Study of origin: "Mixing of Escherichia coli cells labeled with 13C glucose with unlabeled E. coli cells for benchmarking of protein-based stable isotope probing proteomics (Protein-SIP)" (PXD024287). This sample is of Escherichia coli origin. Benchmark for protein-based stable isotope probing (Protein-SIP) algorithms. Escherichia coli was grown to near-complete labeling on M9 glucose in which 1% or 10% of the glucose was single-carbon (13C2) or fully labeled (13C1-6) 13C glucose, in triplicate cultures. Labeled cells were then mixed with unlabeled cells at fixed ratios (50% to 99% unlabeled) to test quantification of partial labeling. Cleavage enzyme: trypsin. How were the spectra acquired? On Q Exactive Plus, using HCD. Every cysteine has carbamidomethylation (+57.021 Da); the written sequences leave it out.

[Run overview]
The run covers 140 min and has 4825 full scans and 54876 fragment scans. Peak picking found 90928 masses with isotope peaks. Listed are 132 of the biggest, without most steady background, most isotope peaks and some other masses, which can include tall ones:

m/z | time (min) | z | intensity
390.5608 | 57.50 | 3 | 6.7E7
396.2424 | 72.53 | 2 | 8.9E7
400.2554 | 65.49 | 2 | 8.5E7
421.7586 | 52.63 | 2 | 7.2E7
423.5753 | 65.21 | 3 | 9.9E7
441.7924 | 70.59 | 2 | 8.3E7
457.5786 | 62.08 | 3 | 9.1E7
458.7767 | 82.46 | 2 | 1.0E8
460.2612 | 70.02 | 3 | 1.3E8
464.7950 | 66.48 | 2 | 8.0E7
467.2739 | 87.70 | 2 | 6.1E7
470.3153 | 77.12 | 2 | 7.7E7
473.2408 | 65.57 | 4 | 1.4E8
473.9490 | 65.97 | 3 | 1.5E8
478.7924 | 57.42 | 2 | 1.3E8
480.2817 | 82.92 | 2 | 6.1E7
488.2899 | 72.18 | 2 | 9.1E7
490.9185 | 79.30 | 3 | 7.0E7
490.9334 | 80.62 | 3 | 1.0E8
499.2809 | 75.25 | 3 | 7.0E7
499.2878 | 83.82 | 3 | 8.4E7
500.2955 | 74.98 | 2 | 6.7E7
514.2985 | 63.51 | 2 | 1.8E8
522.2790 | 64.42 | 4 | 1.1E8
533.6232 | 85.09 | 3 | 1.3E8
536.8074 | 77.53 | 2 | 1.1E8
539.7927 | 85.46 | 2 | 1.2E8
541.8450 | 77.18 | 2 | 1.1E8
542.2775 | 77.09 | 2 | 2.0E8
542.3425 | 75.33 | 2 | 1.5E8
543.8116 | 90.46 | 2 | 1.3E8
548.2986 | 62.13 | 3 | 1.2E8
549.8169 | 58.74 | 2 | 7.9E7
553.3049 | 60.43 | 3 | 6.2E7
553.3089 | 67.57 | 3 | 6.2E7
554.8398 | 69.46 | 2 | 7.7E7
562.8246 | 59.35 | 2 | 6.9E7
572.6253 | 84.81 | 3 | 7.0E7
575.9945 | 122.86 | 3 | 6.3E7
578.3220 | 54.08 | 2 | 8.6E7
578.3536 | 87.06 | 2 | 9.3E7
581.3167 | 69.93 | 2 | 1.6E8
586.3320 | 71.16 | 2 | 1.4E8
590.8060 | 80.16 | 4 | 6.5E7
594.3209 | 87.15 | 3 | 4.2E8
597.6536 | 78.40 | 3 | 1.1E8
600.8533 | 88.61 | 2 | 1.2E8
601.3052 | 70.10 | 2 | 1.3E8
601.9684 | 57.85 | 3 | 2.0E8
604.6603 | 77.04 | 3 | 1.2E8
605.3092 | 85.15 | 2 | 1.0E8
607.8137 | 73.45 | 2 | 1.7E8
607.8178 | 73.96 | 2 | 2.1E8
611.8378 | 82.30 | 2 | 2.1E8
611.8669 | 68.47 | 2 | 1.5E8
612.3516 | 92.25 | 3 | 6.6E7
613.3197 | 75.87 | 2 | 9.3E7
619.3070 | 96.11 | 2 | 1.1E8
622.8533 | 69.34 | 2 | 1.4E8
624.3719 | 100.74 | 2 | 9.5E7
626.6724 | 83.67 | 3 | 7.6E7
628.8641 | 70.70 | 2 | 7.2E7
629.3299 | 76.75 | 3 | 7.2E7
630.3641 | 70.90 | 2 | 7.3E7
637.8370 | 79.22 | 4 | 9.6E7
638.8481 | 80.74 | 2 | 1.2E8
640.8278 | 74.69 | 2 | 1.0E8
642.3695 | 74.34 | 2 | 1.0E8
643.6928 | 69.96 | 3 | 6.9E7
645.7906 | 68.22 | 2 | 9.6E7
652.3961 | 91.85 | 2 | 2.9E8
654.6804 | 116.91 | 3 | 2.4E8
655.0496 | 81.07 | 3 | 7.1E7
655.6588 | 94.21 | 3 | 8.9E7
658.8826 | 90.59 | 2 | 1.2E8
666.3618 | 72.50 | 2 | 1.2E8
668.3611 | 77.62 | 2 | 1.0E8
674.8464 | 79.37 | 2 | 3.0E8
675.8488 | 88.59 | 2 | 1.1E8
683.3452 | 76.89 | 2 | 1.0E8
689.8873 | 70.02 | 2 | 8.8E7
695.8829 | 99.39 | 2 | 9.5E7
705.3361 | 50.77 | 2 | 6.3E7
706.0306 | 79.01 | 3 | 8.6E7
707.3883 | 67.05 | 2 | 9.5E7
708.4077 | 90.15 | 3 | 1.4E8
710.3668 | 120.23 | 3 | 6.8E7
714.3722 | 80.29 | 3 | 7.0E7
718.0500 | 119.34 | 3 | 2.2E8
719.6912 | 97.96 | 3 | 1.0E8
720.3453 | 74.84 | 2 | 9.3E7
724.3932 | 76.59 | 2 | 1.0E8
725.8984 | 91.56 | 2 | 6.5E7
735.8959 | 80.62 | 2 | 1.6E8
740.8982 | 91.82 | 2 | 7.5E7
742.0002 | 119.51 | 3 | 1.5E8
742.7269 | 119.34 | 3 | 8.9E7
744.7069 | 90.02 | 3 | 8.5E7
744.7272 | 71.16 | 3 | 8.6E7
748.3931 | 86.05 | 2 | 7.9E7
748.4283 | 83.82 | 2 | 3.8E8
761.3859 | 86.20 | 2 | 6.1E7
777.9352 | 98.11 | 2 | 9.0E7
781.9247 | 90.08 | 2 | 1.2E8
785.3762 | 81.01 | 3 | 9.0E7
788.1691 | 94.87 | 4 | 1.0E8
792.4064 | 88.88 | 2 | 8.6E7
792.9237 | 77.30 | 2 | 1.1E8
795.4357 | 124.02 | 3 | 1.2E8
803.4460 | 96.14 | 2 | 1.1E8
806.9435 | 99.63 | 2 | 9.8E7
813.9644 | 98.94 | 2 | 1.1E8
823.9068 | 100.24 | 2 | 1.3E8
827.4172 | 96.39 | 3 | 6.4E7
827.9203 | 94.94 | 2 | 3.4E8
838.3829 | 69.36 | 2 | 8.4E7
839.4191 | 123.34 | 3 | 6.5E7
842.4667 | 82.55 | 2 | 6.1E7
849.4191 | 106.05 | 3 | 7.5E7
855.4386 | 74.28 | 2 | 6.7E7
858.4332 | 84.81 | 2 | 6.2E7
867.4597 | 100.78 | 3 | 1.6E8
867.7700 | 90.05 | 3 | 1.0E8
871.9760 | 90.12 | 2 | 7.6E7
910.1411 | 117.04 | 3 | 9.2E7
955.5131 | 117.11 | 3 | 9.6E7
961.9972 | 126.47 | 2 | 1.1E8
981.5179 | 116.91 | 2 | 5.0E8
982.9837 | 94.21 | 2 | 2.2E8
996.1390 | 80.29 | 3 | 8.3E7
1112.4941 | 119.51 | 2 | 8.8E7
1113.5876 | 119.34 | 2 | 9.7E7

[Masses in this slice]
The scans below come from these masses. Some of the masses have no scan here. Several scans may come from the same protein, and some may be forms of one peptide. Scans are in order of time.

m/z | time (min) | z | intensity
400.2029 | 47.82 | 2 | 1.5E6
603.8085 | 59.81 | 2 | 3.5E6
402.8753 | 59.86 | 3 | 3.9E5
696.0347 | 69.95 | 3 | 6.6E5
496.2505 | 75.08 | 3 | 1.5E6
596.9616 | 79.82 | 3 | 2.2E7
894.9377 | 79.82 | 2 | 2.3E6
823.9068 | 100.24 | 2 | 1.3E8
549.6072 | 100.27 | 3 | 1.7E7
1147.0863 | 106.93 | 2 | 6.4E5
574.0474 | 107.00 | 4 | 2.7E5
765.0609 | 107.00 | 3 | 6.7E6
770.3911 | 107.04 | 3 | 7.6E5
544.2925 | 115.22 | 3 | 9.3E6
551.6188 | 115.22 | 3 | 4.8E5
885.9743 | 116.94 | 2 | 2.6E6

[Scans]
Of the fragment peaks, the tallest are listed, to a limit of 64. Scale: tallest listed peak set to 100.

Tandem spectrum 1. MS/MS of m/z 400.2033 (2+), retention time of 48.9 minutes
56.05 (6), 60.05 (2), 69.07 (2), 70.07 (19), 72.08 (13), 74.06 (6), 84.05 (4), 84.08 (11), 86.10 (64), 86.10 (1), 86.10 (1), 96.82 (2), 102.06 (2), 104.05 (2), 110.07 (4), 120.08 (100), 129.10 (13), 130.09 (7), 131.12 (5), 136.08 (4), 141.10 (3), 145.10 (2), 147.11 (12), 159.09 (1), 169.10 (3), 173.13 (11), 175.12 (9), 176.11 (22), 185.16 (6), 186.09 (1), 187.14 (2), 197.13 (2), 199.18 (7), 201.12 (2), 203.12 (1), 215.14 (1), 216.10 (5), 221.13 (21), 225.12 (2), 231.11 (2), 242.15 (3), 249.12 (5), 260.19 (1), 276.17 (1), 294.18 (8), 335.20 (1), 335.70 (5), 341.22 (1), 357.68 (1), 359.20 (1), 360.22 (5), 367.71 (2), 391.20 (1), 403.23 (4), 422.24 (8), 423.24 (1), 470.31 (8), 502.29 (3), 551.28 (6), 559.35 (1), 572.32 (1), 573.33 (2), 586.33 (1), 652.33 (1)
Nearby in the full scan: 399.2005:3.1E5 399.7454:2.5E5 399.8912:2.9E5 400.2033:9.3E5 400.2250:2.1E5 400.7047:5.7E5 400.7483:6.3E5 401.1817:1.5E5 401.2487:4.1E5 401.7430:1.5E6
Marked peaks: 147.11 -> y1 +K, 294.18 -> y2 +F, 422.24 -> y4 +GA, 551.28 -> y5 +E, 652.33 -> y6 +T, 249.12 -> b2 +FT, 129.10 -> y1-H2O, 130.09 -> y1-NH3, 276.17 -> y2-H2O, 231.11 -> b2-H2O, 221.13 -> a2, 391.20 -> precursor-H2O^2+, 74.06 -> Imm-T, 84.05 -> Imm-E-H2O, 84.08 -> Imm-K-NH3, 102.06 -> Imm-E, 120.08 -> Imm-F
Ranking:
1) FTEGAFK | 99%
From: Isocitrate dehydrogenase [NADP] (icd, P08200)

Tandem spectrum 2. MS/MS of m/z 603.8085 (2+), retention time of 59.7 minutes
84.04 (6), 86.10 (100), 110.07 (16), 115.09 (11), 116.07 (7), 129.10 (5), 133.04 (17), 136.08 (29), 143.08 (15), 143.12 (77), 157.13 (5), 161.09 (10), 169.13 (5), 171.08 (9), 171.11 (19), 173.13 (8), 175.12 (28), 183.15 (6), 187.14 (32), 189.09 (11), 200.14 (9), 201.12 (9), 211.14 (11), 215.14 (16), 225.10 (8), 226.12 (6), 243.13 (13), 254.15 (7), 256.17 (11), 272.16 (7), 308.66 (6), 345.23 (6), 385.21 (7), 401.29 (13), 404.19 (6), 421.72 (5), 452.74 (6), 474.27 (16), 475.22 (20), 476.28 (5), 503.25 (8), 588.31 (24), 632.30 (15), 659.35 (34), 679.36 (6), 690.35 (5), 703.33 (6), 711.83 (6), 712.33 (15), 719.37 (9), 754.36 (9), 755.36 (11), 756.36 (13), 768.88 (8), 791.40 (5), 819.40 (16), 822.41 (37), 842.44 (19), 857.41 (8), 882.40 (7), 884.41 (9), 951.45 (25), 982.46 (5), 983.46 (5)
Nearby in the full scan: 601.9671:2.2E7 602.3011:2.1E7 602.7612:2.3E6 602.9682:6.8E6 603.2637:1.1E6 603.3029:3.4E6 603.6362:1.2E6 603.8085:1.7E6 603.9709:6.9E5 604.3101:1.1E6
Marked peaks: 175.12 -> y1 +R, 404.19 -> y3 +ND, 588.31 -> y5 +IA, 659.35 -> y6 +A, 822.41 -> y7 +Y, 951.45 -> y8 +E, 143.08 -> b2 +AA, 256.17 -> b3 +I, 385.21 -> b4 +E, 115.09 -> a2, 84.04 -> Imm-E-H2O, 86.10 -> Imm-L/I, 136.08 -> Imm-Y
Ranking:
1) AAIEYAIANDR | 99%
From: Isocitrate dehydrogenase [NADP] (icd, P08200)

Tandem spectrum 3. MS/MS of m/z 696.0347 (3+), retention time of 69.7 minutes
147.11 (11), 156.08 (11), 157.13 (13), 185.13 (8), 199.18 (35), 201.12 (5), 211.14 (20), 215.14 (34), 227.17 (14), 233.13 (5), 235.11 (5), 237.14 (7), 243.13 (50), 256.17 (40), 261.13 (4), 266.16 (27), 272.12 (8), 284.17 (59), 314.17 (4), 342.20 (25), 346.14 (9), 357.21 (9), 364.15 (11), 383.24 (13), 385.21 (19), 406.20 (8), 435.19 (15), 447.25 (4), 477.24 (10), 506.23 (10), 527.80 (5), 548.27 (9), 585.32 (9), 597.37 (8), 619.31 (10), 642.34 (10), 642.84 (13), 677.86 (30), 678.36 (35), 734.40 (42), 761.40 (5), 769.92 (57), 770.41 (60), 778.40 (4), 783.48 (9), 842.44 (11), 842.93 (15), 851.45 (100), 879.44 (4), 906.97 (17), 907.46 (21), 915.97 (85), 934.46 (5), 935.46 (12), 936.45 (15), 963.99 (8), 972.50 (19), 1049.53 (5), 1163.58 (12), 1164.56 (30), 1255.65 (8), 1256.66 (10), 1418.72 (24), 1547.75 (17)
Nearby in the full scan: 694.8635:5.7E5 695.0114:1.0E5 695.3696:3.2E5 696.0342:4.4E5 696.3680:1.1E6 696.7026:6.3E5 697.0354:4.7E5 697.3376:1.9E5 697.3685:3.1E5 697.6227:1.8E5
Marked peaks: 147.11 -> y1 +K, 284.17 -> y2 +H, 383.24 -> y3 +V, 597.37 -> y5 +TL, 783.48 -> y7 +SV, 527.80 -> y9^2+ +RD, 585.32 -> y10^2+ +D, 642.34 -> y11^2+ +N, 677.86 -> y12^2+ +A, 734.40 -> y13^2+ +I, 769.92 -> y14^2+ +A, 851.45 -> y15^2+ +Y, 915.97 -> y16^2+ +E, 256.17 -> b3 +AAI, 385.21 -> b4 +E, 548.27 -> b5 +Y, 619.31 -> b6 +A, 266.16 -> y2-H2O, 761.40 -> y14-NH3^2+, 842.44 -> y15-H2O^2+, 842.93 -> y15-NH3^2+, 906.97 -> y16-H2O^2+, 907.46 -> y16-NH3^2+, 963.99 -> y17-NH3^2+, 357.21 -> a4, 157.13 -> internal AI-CO, 185.13 -> internal AI, 201.12 -> internal VT, 215.14 -> internal TL, 235.11 -> internal YA, 237.14 -> internal VH, 243.13 -> internal IE, 314.17 -> internal AIE, 346.14 -> internal EYA-H2O, 364.15 -> internal EYA, 406.20 -> internal IEY, 477.24 -> internal AIEY, 642.84 -> y11^2+ iso1, 678.36 -> y12^2+ iso1, 770.41 -> y14^2+ iso1
Ranking:
1) AAIEYAIANDRDSVTLVHK | 99%
From: Isocitrate dehydrogenase [NADP] (icd, P08200)

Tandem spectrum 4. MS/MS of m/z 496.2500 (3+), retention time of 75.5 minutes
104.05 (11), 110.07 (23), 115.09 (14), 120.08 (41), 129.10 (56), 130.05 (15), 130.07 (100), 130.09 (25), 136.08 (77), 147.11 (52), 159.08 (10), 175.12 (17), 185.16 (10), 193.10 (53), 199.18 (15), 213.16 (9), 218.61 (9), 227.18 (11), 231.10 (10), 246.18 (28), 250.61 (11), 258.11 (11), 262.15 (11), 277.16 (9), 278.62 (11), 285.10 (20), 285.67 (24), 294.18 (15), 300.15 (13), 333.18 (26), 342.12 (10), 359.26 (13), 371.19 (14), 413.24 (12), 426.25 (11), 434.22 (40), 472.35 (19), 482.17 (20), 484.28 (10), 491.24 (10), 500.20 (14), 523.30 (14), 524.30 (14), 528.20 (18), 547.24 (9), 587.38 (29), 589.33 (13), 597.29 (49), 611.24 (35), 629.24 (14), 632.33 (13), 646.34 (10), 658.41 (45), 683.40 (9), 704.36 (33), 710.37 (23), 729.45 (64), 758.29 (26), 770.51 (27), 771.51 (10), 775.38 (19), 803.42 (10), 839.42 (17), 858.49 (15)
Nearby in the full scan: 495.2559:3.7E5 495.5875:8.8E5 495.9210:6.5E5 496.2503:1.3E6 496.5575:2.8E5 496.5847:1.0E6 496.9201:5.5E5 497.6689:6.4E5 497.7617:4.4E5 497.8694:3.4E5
Marked peaks: 147.11 -> y1 +K, 246.18 -> y2 +V, 359.26 -> y3 +I, 472.35 -> y4 +L, 587.38 -> y5 +D, 658.41 -> y6 +A, 729.45 -> y7 +A, 858.49 -> y8 +E, 285.10 -> b2 +HM(ox), 342.12 -> b3 +G, 528.20 -> b4 +W, 629.24 -> b5 +T, 758.29 -> b6 +E, 129.10 -> y1-H2O, 130.09 -> y1-NH3, 611.24 -> b5-H2O, 258.11 -> internal AAD, 300.15 -> internal ADL, 371.19 -> internal AADL, 413.24 -> internal ADLI, 104.05 -> Imm-M, 110.07 -> Imm-H
Ranking:
1) HM(ox)GWTEAADLIVK | 99%
From: Isocitrate dehydrogenase [NADP] (icd, P08200)

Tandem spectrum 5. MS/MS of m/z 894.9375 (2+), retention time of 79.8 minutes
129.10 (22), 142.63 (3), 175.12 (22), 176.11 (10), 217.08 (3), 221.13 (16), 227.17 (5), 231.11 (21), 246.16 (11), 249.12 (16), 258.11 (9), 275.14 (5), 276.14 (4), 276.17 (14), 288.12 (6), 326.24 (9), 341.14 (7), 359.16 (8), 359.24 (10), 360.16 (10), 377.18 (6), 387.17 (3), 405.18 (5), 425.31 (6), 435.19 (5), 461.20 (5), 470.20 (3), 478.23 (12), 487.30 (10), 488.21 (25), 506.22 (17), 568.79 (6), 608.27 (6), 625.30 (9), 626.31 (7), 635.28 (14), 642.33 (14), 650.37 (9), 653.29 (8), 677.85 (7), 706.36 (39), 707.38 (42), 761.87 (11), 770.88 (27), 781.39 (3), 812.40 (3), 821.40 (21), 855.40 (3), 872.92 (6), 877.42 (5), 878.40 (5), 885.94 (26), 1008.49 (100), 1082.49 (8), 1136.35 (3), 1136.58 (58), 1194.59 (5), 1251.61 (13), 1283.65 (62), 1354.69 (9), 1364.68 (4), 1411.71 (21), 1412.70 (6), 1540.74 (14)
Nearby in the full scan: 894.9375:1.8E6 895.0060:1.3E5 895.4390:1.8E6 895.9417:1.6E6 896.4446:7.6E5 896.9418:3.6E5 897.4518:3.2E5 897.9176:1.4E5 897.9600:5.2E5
Relative to scan 1, the neutral mass is about 989.47 Da heavier. Shared peaks include scan 1's b2. Shifted by that mass: that scan's y1 to 1136.58 (y9 here), y2 to 1283.65 (y10 here), y4 to 1411.71 (y12 here), y5 to 1540.74 (y13 here).
Marked peaks: 175.12 -> y1 +R, 246.16 -> y2 +A, 359.24 -> y3 +L, 487.30 -> y4 +Q, 650.37 -> y5 +Y, 707.38 -> y6 +G, 1008.49 -> y8 +DW, 1136.58 -> y9 +K, 568.79 -> y9^2+, 1283.65 -> y10 +F, 642.33 -> y10^2+, 1354.69 -> y11 +A, 677.85 -> y11^2+, 1411.71 -> y12 +G, 706.36 -> y12^2+, 1540.74 -> y13 +E, 770.88 -> y13^2+, 821.40 -> y14^2+ +T, 249.12 -> b2 +FT, 435.19 -> b4 +EG, 506.22 -> b5 +A, 653.29 -> b6 +F, 781.39 -> b7 +K, 1082.49 -> b9 +DW, 761.87 -> y13-H2O^2+, 812.40 -> y14-H2O^2+, 231.11 -> b2-H2O, 360.16 -> b3-H2O, 488.21 -> b5-H2O, 635.28 -> b6-H2O, 878.40 -> b8-H2O, 221.13 -> a2, 478.23 -> a5, 625.30 -> a6, 885.94 -> precursor-H2O^2+, 258.11 -> internal EGA, 276.17 -> internal FK, 288.12 -> internal TEG, 405.18 -> internal EGAF
Ranking:
1) FTEGAFKDWGYQLAR | 99%
From: Isocitrate dehydrogenase [NADP] (icd, P08200)
Another precursor seems to contribute: LLVVIGPCSIHDPVAAK (2+), giving 227.17 -> b2, 326.24 -> b3, 425.31 -> b4, 1194.59 -> y11, 1251.61 -> y12

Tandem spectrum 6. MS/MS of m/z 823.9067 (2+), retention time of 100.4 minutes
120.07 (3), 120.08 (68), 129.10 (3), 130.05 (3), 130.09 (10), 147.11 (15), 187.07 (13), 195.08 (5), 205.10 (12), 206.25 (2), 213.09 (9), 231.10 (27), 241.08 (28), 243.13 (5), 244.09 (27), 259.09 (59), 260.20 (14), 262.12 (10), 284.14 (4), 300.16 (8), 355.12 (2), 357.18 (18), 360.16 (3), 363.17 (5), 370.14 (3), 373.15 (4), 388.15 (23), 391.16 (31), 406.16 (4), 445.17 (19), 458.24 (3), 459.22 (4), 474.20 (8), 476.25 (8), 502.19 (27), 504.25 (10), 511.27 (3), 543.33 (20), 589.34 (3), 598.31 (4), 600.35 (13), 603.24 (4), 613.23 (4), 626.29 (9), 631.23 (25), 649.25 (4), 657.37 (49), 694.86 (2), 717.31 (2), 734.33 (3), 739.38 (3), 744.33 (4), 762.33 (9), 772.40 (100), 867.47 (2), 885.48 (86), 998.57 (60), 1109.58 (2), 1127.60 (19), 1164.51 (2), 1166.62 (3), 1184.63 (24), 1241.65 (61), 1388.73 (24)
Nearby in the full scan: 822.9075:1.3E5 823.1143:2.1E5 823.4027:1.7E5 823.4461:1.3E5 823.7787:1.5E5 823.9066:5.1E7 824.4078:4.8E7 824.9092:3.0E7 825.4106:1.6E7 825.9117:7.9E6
Marked peaks: 147.11 -> y1 +K, 260.20 -> y2 +L, 543.33 -> y4 +PW, 600.35 -> y5 +G, 657.37 -> y6 +G, 772.40 -> y7 +D, 885.48 -> y8 +I, 998.57 -> y9 +L, 1127.60 -> y10 +E, 1184.63 -> y11 +G, 1241.65 -> y12 +G, 1388.73 -> y13 +F, 694.86 -> y13^2+, 259.09 -> b2 +EE, 406.16 -> b3 +F, 649.25 -> b6 +GGE, 762.33 -> b7 +L, 129.10 -> y1-H2O, 130.09 -> y1-NH3, 867.47 -> y8-H2O, 1166.62 -> y11-H2O, 241.08 -> b2-H2O, 388.15 -> b3-H2O, 445.17 -> b4-H2O, 502.19 -> b5-H2O, 631.23 -> b6-H2O, 231.10 -> a2, 734.33 -> a7, 187.07 -> internal GE, 205.10 -> internal FG, 243.13 -> internal EL, 244.09 -> internal GGE, 262.12 -> internal FGG, 284.14 -> internal PW, 300.16 -> internal GEL, 357.18 -> internal GGEL, 391.16 -> internal EFGG, 120.08 -> Imm-F
Ranking:
1) EEFGGELIDGGPWLK | 99%
From: Isocitrate dehydrogenase [NADP] (icd, P08200)

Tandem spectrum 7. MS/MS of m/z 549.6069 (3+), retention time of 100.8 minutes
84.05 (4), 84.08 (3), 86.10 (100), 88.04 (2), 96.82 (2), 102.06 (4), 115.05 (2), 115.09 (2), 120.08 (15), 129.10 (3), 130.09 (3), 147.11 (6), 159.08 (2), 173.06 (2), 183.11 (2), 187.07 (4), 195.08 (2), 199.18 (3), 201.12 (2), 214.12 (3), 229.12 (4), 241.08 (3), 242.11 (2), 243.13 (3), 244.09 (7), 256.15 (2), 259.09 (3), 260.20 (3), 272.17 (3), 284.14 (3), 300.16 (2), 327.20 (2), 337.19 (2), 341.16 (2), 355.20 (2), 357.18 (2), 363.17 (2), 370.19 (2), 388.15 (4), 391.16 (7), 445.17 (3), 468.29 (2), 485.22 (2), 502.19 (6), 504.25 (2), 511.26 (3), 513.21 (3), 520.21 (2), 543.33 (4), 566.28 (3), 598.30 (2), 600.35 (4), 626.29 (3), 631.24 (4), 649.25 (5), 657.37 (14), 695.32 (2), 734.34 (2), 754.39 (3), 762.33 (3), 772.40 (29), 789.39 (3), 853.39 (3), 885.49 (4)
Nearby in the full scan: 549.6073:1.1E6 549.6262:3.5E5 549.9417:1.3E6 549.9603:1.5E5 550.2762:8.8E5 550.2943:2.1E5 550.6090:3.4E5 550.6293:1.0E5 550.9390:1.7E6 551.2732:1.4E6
Same neutral mass as scan 6, in a different charge state and at about the same time. Recurring here: scan 6's b7, y1, y2, y4, y5, y6, y7 and y8.
Marked peaks: 147.11 -> y1 +K, 260.20 -> y2 +L, 543.33 -> y4 +PW, 272.17 -> y4^2+, 600.35 -> y5 +G, 657.37 -> y6 +G, 772.40 -> y7 +D, 885.49 -> y8 +I, 259.09 -> b2 +EE, 520.21 -> b5 +FGG, 649.25 -> b6 +E, 762.33 -> b7 +L, 129.10 -> y1-H2O, 130.09 -> y1-NH3, 754.39 -> y7-H2O, 241.08 -> b2-H2O, 388.15 -> b3-H2O, 445.17 -> b4-H2O, 502.19 -> b5-H2O, 631.24 -> b6-H2O, 102.06 -> a1, 734.34 -> a7, 115.05 -> internal GG, 159.08 -> internal GE-CO, 173.06 -> internal DG, 187.07 -> internal GE, 201.12 -> internal ID-CO, 229.12 -> internal ID, 243.13 -> internal EL, 244.09 -> internal GGE, 256.15 -> internal PW-CO, 284.14 -> internal PW, 300.16 -> internal GEL, 341.16 -> internal GPW, 357.18 -> internal GGEL, 391.16 -> internal EFGG, 84.05 -> Imm-E-H2O, 84.08 -> Imm-K-NH3, 86.10 -> Imm-L/I, 88.04 -> Imm-D, 120.08 -> Imm-F
Ranking:
1) EEFGGELIDGGPWLK | 99%
From: Isocitrate dehydrogenase [NADP] (icd, P08200)

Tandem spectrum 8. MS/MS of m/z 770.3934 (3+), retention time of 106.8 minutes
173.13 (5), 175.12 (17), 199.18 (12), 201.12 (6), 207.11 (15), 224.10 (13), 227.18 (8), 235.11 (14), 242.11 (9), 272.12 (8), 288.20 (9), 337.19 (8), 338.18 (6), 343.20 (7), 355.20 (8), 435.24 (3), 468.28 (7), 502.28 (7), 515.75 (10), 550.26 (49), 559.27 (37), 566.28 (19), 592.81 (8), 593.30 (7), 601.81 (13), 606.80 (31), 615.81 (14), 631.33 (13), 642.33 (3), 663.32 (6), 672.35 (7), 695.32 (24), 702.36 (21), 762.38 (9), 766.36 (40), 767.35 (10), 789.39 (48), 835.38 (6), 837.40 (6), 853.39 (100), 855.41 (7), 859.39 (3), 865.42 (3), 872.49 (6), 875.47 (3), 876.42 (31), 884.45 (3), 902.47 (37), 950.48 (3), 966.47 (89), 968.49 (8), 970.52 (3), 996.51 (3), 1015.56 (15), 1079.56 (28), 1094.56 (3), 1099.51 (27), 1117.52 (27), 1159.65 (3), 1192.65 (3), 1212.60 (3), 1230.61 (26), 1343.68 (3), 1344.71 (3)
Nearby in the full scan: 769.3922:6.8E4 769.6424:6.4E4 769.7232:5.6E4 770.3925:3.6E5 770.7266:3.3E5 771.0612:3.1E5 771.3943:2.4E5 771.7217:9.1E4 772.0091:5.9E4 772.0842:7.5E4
Marked peaks: 175.12 -> y1 +R, 288.20 -> y2 +L, 435.24 -> y3 +M(ox), 566.28 -> y4 +M, 695.32 -> y5 +E, 766.36 -> y6 +A, 853.39 -> y7 +S, 966.47 -> y8 +L, 1079.56 -> y9 +I, 1192.65 -> y10 +I, 235.11 -> b2 +YA, 663.32 -> b6, 762.38 -> b7 +V, 876.42 -> b8 +N, 515.75 -> b10^2+ +PG, 1117.52 -> b11 +S, 559.27 -> b11^2+, 1230.61 -> b12 +I, 615.81 -> b12^2+, 1343.68 -> b13 +I, 672.35 -> b13^2+, 502.28 -> y4-CH4SO, 631.33 -> y5-CH4SO, 702.36 -> y6-CH4SO, 789.39 -> y7-CH4SO, 835.38 -> y7-H2O, 902.47 -> y8-CH4SO, 1015.56 -> y9-CH4SO, 859.39 -> b8-NH3, 1099.51 -> b11-H2O, 550.26 -> b11-H2O^2+, 1212.60 -> b12-H2O, 606.80 -> b12-H2O^2+, 207.11 -> a2, 173.13 -> internal SI-CO, 199.18 -> internal II-CO, 201.12 -> internal SI, 224.10 -> internal PGS-H2O, 227.18 -> internal II, 242.11 -> internal PGS, 343.20 -> internal DKV, 355.20 -> internal PGSI, 468.28 -> internal PGSII
Ranking:
1) YAGQDKVNPGSIILSAEMM(ox)LR | 90%
2) YAGQDKVNPGSIILSAEM(ox)MLR | 10%
The doubt is over which residue is modified.
From: Isocitrate dehydrogenase [NADP] (icd, P08200)

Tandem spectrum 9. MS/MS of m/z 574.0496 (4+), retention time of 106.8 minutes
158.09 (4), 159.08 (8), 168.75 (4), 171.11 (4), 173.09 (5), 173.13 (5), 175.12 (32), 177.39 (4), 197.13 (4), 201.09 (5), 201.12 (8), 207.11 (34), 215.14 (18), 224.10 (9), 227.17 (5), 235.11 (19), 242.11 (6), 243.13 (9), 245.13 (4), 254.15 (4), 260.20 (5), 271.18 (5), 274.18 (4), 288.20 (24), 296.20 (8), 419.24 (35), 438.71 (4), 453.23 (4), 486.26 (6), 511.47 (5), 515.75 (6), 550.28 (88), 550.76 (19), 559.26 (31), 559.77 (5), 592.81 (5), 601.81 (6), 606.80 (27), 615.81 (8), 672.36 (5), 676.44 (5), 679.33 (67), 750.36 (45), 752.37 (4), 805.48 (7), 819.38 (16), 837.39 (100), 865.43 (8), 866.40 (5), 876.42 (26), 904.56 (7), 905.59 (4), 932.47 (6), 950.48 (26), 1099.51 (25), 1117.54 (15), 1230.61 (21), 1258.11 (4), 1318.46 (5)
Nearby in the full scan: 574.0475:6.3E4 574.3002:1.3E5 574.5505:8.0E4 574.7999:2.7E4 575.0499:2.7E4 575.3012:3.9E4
Compared with scan 8, the neutral mass is about 15.99 Da lighter. Shared peaks include that scan's b10^2+, b11, b11^2+, b12, b12^2+, b13^2+, y1 and y2. Shifted by that mass: scan 8's y3 to 419.24, y4 to 550.28, y5 to 679.33, y6 to 750.36, y7 to 837.39.
Marked peaks: 175.12 -> y1 +R, 288.20 -> y2 +L, 419.24 -> y3 +M, 550.28 -> y4 +M, 679.33 -> y5 +E, 750.36 -> y6 +A, 837.39 -> y7 +S, 950.48 -> y8 +L, 235.11 -> b2 +YA, 876.42 -> b8, 438.71 -> b8^2+, 515.75 -> b10^2+ +PG, 1117.54 -> b11 +S, 559.26 -> b11^2+, 1230.61 -> b12 +I, 615.81 -> b12^2+, 672.36 -> b13^2+ +I, 158.09 -> y1-NH3, 271.18 -> y2-NH3, 819.38 -> y7-H2O, 932.47 -> y8-H2O, 1099.51 -> b11-H2O, 550.76 -> b11-NH3^2+, 606.80 -> b12-H2O^2+, 207.11 -> a2, 159.08 -> internal SA, 173.09 -> internal AE-CO, 173.13 -> internal SI-CO, 201.09 -> internal AE, 201.12 -> internal SI, 224.10 -> internal PGS-H2O, 227.17 -> internal II, 242.11 -> internal PGS, 245.13 -> internal ML
Ranking:
1) YAGQDKVNPGSIILSAEMMLR | 99%
From: Isocitrate dehydrogenase [NADP] (icd, P08200)

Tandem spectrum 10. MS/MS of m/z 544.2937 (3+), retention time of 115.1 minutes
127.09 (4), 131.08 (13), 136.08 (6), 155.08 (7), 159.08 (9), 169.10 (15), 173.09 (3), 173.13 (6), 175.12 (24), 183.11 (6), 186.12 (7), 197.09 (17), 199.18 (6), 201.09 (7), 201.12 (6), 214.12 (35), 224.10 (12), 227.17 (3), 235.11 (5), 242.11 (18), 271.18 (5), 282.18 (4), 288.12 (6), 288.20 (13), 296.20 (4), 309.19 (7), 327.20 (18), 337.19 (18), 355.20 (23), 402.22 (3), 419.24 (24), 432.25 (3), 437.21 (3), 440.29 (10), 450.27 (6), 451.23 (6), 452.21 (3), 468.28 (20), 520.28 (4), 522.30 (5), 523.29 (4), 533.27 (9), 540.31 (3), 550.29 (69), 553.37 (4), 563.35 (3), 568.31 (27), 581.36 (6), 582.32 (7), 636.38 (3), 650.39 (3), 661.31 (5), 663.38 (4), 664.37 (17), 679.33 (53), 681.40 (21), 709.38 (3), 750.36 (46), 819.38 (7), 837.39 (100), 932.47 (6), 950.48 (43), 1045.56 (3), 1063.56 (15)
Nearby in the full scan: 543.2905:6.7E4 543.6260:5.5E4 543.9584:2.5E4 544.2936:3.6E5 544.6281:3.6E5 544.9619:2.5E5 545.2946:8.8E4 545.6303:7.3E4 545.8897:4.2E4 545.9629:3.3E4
Compared with scan 9, the neutral mass is about 662.31 Da lighter. Shared peaks include that scan's y1, y2, y3, y4, y5, y6, y7 and y8. Moved by the same mass: scan 9's b8 to 214.12 (b2 here), b12 to 568.31 (b6 here).
Marked peaks: 175.12 -> y1 +R, 288.20 -> y2 +L, 419.24 -> y3 +M, 550.29 -> y4 +M, 679.33 -> y5 +E, 750.36 -> y6 +A, 837.39 -> y7 +S, 950.48 -> y8 +L, 1063.56 -> y9 +I, 709.38 -> y13^2+, 214.12 -> b2 +VN, 568.31 -> b6, 681.40 -> b7 +I, 271.18 -> y2-NH3, 402.22 -> y3-NH3, 661.31 -> y5-H2O, 819.38 -> y7-H2O, 932.47 -> y8-H2O, 1045.56 -> y9-H2O, 197.09 -> b2-NH3, 437.21 -> b5-H2O, 663.38 -> b7-H2O, 664.37 -> b7-NH3, 186.12 -> a2, 540.31 -> a6, 127.09 -> internal PG-CO, 131.08 -> internal SA-CO, 155.08 -> internal PG, 159.08 -> internal SA, 173.09 -> internal AE-CO, 173.13 -> internal SI-CO, 183.11 -> internal SI-H2O, 199.18 -> internal II-CO, 201.09 -> internal AE, 201.12 -> internal SI, 224.10 -> internal PGS-H2O, 227.17 -> internal II, 242.11 -> internal PGS, 288.12 -> internal SAE, 355.20 -> internal PGSI, 468.28 -> internal PGSII, 581.36 -> internal PGSIIL
Ranking:
1) VNPGSIILSAEMMLR | 99%
From: Isocitrate dehydrogenase [NADP] (icd, P08200)

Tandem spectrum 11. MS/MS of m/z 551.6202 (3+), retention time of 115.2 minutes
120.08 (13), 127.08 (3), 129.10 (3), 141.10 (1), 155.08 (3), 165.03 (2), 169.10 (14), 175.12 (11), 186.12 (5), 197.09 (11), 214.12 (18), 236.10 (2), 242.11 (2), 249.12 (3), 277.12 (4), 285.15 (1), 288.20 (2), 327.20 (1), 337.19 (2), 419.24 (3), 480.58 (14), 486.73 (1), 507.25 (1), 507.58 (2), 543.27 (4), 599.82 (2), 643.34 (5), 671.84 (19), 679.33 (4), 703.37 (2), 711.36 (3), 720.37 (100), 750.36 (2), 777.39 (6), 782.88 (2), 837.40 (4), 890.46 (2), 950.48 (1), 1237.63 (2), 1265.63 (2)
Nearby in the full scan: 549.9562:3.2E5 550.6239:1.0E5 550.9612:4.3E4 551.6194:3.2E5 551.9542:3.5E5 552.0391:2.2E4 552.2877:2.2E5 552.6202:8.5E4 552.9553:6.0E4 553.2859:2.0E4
Marked peaks: nothing assigned
Ranking: not identified

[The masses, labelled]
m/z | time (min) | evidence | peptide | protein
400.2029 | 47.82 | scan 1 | FTEGAFK | icd
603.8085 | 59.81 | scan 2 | AAIEYAIANDR | icd
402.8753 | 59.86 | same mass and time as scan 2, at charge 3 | AAIEYAIANDR | icd
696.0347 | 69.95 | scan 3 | AAIEYAIANDRDSVTLVHK | icd
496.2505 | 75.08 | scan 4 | HM(ox)GWTEAADLIVK | icd
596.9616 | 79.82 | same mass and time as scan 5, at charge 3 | FTEGAFKDWGYQLAR | icd
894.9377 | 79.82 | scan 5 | FTEGAFKDWGYQLAR | icd
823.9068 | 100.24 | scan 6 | EEFGGELIDGGPWLK | icd
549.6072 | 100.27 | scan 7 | EEFGGELIDGGPWLK | icd
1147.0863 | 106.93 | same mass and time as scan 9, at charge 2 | YAGQDKVNPGSIILSAEMMLR | icd
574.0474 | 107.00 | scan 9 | YAGQDKVNPGSIILSAEMMLR | icd
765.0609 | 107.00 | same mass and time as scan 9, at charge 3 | YAGQDKVNPGSIILSAEMMLR | icd
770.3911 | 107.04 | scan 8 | YAGQDKVNPGSIILSAEMM(ox)LR (site uncertain) | icd
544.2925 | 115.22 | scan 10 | VNPGSIILSAEMMLR | icd
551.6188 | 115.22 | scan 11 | unlabelled | -
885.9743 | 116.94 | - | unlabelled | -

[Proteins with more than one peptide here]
- Scans 1, 2, 3, 4, 5, 6, 7, 8, 9 and 10: 8 peptides of Isocitrate dehydrogenase [NADP] (icd, P08200). These scans cover residues 212-230, 236-265 and 345-378 of its 416 residues.